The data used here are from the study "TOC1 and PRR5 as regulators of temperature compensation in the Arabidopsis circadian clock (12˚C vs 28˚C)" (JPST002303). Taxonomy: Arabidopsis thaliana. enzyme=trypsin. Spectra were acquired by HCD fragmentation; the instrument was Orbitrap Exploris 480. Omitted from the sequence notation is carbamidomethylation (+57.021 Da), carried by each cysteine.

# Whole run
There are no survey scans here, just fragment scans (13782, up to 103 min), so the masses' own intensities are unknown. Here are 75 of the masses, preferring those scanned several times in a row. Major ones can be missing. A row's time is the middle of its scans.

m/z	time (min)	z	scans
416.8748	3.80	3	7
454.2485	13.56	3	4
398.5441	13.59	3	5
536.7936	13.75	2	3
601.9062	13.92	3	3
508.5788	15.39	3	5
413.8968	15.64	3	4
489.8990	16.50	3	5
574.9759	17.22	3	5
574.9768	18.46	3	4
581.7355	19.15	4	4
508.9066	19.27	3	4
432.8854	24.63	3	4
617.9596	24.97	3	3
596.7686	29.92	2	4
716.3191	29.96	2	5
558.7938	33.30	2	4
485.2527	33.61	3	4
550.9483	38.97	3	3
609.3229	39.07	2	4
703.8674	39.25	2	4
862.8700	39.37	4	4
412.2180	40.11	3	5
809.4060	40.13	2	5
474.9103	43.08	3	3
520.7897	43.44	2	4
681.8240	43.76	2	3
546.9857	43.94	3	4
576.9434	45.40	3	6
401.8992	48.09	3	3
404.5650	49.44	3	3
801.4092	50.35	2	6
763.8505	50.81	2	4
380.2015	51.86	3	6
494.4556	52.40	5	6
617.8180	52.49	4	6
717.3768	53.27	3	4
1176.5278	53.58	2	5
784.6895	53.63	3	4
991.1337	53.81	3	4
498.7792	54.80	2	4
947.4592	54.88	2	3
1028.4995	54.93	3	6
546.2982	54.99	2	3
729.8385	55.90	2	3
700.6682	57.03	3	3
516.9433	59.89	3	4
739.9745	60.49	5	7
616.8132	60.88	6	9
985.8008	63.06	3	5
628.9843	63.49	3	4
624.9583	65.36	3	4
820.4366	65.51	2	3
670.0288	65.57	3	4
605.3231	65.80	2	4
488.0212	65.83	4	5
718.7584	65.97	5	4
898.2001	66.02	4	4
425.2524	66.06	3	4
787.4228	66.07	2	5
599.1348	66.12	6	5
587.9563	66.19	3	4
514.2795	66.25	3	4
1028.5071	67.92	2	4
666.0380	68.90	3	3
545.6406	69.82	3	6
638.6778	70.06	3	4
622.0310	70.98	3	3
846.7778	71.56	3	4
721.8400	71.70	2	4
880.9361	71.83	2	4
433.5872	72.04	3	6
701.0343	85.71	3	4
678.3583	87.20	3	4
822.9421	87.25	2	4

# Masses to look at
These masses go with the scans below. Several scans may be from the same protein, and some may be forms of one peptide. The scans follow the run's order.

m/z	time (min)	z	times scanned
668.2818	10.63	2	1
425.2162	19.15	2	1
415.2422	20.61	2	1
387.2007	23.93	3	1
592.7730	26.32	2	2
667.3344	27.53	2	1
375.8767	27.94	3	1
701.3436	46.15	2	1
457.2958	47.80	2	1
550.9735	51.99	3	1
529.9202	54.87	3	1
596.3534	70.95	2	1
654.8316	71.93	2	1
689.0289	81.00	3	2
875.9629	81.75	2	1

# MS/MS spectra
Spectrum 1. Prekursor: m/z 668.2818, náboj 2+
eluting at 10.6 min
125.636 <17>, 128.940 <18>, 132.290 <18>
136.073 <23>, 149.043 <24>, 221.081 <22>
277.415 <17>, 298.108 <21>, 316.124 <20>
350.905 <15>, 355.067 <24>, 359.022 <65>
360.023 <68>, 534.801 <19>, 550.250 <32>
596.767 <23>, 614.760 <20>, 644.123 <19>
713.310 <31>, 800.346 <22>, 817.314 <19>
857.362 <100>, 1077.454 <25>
Possible peptides:
1. SGGGGYGSYGSSSGR - 90%
Protein: DEAD-box ATP-dependent RNA helicase 9, mitochondrial (RH9, Q9LUW6)
Peaks accounted for: Imm-Y at 136.073; b5-H2O at 298.108; b5 at 316.124; y6 at 550.250; y7 at 713.310; y8 at 800.346; y9 at 857.362; y11 at 1077.454

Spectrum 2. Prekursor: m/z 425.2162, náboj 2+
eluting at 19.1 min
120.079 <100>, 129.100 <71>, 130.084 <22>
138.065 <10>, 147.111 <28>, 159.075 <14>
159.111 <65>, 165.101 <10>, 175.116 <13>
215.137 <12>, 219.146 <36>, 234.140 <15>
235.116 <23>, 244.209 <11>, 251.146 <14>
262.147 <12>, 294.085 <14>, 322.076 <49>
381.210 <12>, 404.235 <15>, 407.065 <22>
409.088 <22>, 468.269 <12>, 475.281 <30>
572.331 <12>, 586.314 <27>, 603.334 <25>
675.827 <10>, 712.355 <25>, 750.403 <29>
Possible peptides:
1. HPSFFSK - 99%
Protein: RNA polymerase II C-terminal domain phosphatase-like 1 (CPL1, Q5YDB6)
Peaks accounted for: Imm-F at 120.079; y1-H2O at 129.100; y1-NH3 at 130.084; y1 at 147.111; y2 at 234.140; b2 at 235.116; y3 at 381.210; y6 at 712.355

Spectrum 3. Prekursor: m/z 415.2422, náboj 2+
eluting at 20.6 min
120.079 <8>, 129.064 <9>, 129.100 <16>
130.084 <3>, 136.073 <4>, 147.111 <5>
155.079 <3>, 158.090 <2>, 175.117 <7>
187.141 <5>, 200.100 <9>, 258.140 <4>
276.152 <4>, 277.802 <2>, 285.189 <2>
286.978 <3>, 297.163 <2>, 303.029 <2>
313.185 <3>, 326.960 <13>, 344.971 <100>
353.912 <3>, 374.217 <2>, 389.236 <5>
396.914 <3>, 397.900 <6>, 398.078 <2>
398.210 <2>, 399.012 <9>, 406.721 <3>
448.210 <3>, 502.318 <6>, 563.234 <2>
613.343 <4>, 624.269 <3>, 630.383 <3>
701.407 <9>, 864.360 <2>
Possible peptides:
1. GAAQILEK - 99%
Protein: Vacuolar-sorting receptor 4 (VSR4, Q56ZQ3) (or a close relative)
Peaks accounted for: b2 at 129.064; y1-H2O at 129.100; y1-NH3 at 130.084; y1 at 147.111; b3 at 200.100; y2-H2O at 258.140; y2 at 276.152; int. AQI at 313.185; y3 at 389.236; p-NH3++ at 406.721; y4 at 502.318; y5-NH3 at 613.343; y5 at 630.383; y6 at 701.407

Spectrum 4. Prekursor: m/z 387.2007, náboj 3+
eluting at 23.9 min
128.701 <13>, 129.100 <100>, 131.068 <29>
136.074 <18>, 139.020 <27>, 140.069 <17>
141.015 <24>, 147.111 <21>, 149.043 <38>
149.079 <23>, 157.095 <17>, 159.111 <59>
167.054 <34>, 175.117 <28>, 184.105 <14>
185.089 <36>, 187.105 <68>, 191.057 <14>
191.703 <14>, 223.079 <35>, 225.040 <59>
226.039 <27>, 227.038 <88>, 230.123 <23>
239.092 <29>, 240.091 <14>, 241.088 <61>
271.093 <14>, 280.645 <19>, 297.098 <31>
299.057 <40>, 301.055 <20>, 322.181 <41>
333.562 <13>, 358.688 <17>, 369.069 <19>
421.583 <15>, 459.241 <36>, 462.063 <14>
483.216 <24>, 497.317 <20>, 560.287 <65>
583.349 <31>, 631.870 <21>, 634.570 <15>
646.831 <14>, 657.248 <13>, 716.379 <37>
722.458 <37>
Possible peptides:
1. QTDVGVTHFR - 99%
Protein: Pre-mRNA-processing-splicing factor 8A (PRP8A, Q9SSD2)
Peaks accounted for: y1 at 175.117; y3++ at 230.123; y4++ at 280.645; y2 at 322.181; y6++ at 358.688; y3 at 459.241; b5-H2O at 483.216; y4 at 560.287; y6 at 716.379

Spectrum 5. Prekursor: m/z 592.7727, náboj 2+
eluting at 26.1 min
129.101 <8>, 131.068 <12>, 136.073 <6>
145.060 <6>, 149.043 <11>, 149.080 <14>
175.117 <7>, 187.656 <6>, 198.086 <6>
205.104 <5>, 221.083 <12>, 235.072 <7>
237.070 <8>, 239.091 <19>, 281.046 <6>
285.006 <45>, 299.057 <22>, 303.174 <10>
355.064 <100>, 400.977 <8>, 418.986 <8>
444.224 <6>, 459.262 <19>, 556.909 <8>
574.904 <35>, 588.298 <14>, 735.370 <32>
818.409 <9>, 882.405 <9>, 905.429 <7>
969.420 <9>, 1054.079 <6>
Possible peptides:
1. GSASM[Oxidation]FEGVGAR - 99%
Protein: DEAD-box ATP-dependent RNA helicase 9, mitochondrial (RH9, Q9LUW6)
Peaks accounted for: b2 at 145.060; y1 at 175.117; b3-H2O at 198.086; y3 at 303.174; y5 at 459.262; y6 at 588.298; y7 at 735.370; y8-CH4SO at 818.409; y8 at 882.405

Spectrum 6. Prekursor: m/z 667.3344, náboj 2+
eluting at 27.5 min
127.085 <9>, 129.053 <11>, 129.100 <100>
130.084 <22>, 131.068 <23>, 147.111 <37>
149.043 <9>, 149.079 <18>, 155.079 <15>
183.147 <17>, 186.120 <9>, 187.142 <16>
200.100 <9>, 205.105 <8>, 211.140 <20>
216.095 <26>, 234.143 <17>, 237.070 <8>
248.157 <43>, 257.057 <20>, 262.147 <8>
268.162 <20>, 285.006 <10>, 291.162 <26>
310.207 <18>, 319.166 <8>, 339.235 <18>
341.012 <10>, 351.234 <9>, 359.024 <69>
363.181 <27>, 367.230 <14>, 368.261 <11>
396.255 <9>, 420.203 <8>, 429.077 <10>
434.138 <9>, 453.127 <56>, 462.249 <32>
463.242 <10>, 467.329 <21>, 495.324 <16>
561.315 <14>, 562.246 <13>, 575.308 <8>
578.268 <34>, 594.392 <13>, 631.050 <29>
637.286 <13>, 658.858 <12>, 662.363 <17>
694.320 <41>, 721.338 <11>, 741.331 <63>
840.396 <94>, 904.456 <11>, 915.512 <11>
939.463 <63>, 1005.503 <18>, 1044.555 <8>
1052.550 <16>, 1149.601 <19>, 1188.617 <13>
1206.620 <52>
Possible peptides:
1. [Acetyl]-ASQTNQTVVDTK - 99%
Protein: Uncharacterized protein (At2g21640, A0A178VU05)
Peaks accounted for: y1-H2O at 129.100; y1-NH3 at 130.084; y1 at 147.111; y2 at 248.157; y3 at 363.181; y4 at 462.249; y5 at 561.315; y6 at 662.363; y8 at 904.456; y9 at 1005.503
Looks chimeric with: KGPLVVYGTEGSK (2+, m/z 667.87): b2 at 186.120; y2 at 234.143; y3 at 291.162; b4 at 396.255; y4 at 420.203; b5 at 495.324; y6 at 578.268; b6 at 594.392; y7 at 741.331; y8 at 840.396; b9 at 915.512; y9 at 939.463; b10 at 1044.555; y10 at 1052.550; y11 at 1149.601; y12 at 1206.620

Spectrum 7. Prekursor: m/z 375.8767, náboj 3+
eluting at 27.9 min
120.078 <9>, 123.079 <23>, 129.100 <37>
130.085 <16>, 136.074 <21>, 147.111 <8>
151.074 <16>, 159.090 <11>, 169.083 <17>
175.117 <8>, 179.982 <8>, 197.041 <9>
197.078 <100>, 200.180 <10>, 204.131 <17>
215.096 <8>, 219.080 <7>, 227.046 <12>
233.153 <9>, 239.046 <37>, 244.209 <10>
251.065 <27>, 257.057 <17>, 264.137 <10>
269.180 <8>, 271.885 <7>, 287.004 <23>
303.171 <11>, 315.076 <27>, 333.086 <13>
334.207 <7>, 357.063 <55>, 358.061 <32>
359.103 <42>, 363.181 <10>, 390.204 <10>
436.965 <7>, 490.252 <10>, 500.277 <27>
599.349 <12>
Possible peptides:
1. RTLEVHWGK - 90%
Protein: Superoxide dismutase [Fe] 3, chloroplastic (FSD3, Q9FMX0)
Peaks accounted for: y1-H2O at 129.100; y1-NH3 at 130.085; y1 at 147.111; Imm-W at 159.090; y2 at 204.131; y4++ at 264.137; y3 at 390.204; b8++ at 490.252; b4 at 500.277; b5 at 599.349

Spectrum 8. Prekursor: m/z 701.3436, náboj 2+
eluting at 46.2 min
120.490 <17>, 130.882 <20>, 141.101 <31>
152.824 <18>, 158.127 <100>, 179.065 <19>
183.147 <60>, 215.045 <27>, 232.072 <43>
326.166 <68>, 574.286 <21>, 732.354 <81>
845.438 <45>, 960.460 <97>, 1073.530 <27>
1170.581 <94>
Possible peptides:
1. ACPLDLGTVNEGR - 90%
Protein: Chlorophyllide a oxygenase, chloroplastic (CAO, Q9MBA1)
Peaks accounted for: b2 at 232.072; int. PLD at 326.166; y5 at 574.286; y7 at 732.354; y8 at 845.438; y9 at 960.460

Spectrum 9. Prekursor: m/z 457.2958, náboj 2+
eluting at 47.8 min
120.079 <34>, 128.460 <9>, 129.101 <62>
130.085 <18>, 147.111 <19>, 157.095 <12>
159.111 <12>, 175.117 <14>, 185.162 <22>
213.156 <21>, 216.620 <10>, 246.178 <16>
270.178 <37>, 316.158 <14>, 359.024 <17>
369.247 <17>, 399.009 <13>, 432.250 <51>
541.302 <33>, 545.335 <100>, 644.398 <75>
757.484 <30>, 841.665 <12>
Possible peptides:
1. GVIVLVTGR - 99%
Protein: Nuclear transport factor 2 (NTF2, Q9FME2)
Peaks accounted for: a2 at 129.101; b2 at 157.095; y1 at 175.117; int. VI-CO at 185.162; int. VI at 213.156; b3 at 270.178; y3-NH3 at 316.158; b4 at 369.247; y4 at 432.250; y5 at 545.335; y6 at 644.398; y7 at 757.484

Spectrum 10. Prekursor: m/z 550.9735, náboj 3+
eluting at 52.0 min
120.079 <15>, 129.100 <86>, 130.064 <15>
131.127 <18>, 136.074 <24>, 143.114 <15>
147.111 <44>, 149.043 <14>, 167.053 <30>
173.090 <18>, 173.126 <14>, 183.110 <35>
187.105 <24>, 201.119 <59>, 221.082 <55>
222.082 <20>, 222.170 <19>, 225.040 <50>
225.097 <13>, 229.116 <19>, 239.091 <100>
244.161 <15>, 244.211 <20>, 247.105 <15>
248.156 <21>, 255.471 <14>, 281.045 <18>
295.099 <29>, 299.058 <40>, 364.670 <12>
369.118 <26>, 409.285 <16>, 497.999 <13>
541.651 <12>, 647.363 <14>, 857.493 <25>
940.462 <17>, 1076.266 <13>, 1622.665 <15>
Possible peptides:
1. EVVEIHSPLQTAVTK - 90%
Protein: Uncharacterized protein (At2g21640, A0A178VU05)
Peaks accounted for: y1-H2O at 129.100; y1 at 147.111; a2 at 201.119; b2 at 229.116; y2 at 248.156; y6 at 647.363; y8 at 857.493

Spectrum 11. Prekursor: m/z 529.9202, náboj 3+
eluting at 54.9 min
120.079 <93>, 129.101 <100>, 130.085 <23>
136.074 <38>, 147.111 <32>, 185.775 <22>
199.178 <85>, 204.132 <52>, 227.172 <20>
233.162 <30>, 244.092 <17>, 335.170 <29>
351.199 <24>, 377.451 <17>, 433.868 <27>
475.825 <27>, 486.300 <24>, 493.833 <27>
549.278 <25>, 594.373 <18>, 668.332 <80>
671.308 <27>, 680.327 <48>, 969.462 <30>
Possible peptides: no confident match

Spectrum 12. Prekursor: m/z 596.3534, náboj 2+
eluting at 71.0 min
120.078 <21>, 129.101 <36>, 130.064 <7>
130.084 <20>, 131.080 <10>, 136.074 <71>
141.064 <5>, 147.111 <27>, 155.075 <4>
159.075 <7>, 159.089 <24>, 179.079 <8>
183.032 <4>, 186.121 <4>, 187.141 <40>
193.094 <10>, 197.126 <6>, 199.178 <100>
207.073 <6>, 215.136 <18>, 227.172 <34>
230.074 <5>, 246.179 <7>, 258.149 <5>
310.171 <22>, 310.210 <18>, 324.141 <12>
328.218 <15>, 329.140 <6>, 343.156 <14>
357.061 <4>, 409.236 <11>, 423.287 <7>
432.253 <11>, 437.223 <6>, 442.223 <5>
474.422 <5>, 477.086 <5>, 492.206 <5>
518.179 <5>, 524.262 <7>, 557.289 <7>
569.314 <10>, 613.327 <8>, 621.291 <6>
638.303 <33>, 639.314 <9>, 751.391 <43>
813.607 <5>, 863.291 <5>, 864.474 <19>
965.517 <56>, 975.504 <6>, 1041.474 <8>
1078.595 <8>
Possible peptides:
1. LLTLINDVYK - 99%
Protein: Eukaryotic translation initiation factor 3 subunit F (TIF3F1, O04202)
Peaks accounted for: y1-H2O at 129.101; y1-NH3 at 130.084; Imm-Y at 136.074; y1 at 147.111; int. LT-CO at 187.141; int. LT-H2O at 197.126; a2 at 199.178; int. LT at 215.136; b2 at 227.172; int. ND at 230.074; y2 at 310.171; b3-H2O at 310.210; b3 at 328.218; int. NDV at 329.140; int. IND at 343.156; y3 at 409.236; b4-H2O at 423.287; int. INDV at 442.223; y4 at 524.262; y5 at 638.303; y6 at 751.391; y7 at 864.474; y8 at 965.517; y9 at 1078.595

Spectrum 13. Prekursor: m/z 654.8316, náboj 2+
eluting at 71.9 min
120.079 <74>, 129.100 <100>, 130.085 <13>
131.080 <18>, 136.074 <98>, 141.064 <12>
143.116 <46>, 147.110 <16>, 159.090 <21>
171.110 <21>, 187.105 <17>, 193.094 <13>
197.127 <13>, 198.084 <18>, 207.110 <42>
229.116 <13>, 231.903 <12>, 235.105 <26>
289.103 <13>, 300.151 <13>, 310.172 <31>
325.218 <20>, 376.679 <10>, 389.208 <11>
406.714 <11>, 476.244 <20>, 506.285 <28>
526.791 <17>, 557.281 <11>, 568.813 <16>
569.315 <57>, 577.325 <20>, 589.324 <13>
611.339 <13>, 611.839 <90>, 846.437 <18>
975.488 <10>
Possible peptides:
1. FSVEAWLSNQK - 99%
Protein: RNA polymerase II C-terminal domain phosphatase-like 1 (CPL1, Q5YDB6)
Peaks accounted for: Imm-F at 120.079; y1-H2O at 129.100; y1-NH3 at 130.085; y1 at 147.110; Imm-W at 159.090; a2 at 207.110; b2 at 235.105; int. VEA at 300.151; y3 at 389.208; y4 at 476.244; y5 at 589.324; y7 at 846.437; y8 at 975.488

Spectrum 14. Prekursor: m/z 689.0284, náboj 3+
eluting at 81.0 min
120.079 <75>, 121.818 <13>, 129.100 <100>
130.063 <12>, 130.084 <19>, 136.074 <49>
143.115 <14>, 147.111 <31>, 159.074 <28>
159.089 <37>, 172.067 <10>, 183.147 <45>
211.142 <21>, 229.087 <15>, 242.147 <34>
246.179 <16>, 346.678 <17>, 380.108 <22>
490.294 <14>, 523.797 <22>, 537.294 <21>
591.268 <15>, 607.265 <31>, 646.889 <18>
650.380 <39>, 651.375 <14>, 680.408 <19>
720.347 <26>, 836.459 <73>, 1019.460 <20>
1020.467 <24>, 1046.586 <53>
Possible peptides:
1. DAKEYLQGNPLWLQYVK - 99%
Protein: Small ribosomal subunit protein uS9c (RPS9, Q9XJ27)
Peaks accounted for: y1-H2O at 129.100; y1-NH3 at 130.084; Imm-Y at 136.074; y1 at 147.111; a2 at 159.074; Imm-W at 159.089; int. PL-CO at 183.147; int. PL at 211.142; int. LQ at 242.147; y2 at 246.179; y8++ at 523.797; y4 at 537.294; b5 at 607.265; y5 at 650.380; b6 at 720.347; y6 at 836.459; b9 at 1019.460; b9 iso1 at 1020.467; y8 at 1046.586

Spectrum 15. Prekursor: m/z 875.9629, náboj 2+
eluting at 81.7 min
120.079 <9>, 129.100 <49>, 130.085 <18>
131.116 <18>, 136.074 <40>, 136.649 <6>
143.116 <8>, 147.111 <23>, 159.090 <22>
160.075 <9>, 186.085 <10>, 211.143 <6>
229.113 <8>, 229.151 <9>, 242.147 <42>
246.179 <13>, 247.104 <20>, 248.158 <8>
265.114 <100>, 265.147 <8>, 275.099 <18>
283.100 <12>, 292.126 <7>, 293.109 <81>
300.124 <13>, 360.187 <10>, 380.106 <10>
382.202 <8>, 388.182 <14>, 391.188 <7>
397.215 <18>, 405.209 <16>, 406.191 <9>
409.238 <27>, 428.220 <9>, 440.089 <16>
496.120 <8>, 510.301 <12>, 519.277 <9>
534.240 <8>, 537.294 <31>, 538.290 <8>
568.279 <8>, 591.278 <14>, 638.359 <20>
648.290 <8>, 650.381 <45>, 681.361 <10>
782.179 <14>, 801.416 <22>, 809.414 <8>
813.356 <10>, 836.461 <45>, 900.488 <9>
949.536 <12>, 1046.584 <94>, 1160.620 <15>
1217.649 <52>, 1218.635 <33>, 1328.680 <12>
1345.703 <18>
Compared with scan 14, the neutral mass is about 314.15 Da lighter. Shared peaks include that scan's y1, y2, y4, y5, y6 and y8. Shifted by that mass: scan 14's b5 to 293.109 (b2 here), b6 to 406.191 (b3 here).
Possible peptides:
1. EYLQGNPLWLQYVK - 99%
Protein: Small ribosomal subunit protein uS9c (RPS9, Q9XJ27)
Peaks accounted for: y1-H2O at 129.100; y1-NH3 at 130.085; Imm-Y at 136.074; y1 at 147.111; Imm-W at 159.090; int. QG at 186.085; int. PL at 211.143; y2-NH3 at 229.151; int. LQ at 242.147; y2 at 246.179; a2 at 265.114; b2-H2O at 275.099; int. QY at 292.126; b2 at 293.109; int. QGN at 300.124; int. GNPL at 382.202; b3-H2O at 388.182; int. PLW at 397.215; int. YLQ at 405.209; b3 at 406.191; y3 at 409.238; int. WLQ at 428.220; int. PLWL at 510.301; b4 at 534.240; y4 at 537.294; b5 at 591.278; int. PLWLQ at 638.359; y5 at 650.381; int. PLWLQY at 801.416; y6 at 836.461; y7 at 949.536; y8 at 1046.584; y9 at 1160.620; y10 at 1217.649; y11-NH3 at 1328.680; y11 at 1345.703

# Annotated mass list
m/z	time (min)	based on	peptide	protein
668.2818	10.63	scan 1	SGGGGYGSYGSSSGR	RH9
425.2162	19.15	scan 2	HPSFFSK	CPL1
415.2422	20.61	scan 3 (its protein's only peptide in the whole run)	GAAQILEK	VSR4 (or a close relative) (rests on one peptide)
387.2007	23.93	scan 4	QTDVGVTHFR	PRP8A
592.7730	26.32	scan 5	GSASM[Oxidation]FEGVGAR	RH9
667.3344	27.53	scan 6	[Acetyl]-ASQTNQTVVDTK	Uncharacterized protein (A0A178VU05)
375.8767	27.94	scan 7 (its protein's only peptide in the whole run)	RTLEVHWGK	FSD3 (rests on one peptide)
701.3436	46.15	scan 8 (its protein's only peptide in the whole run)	ACPLDLGTVNEGR	CAO (rests on one peptide)
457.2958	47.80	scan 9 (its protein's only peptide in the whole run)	GVIVLVTGR	NTF2 (rests on one peptide)
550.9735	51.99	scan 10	EVVEIHSPLQTAVTK	Uncharacterized protein (A0A178VU05)
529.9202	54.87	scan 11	unassigned	-
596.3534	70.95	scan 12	LLTLINDVYK	TIF3F1
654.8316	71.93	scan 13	FSVEAWLSNQK	CPL1
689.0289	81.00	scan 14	DAKEYLQGNPLWLQYVK	RPS9
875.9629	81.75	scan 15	EYLQGNPLWLQYVK	RPS9

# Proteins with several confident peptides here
- Scans 1 and 5: 2 peptides of DEAD-box ATP-dependent RNA helicase 9, mitochondrial (RH9, Q9LUW6). These scans cover residues 494-505 and 515-529 of its 610 residues.
- Scans 2 and 13: 2 peptides of RNA polymerase II C-terminal domain phosphatase-like 1 (CPL1, Q5YDB6). These scans cover residues 650-656 and 756-766 of its 967 residues.
- Scans 6 and 10: 2 peptides of Uncharacterized protein (At2g21640, A0A178VU05). These scans cover residues 2-13 and 90-104 of its 104 residues.
- Scans 14 and 15: 2 peptides of Small ribosomal subunit protein uS9c (RPS9, Q9XJ27). These scans cover residues 111-127 of its 208 residues.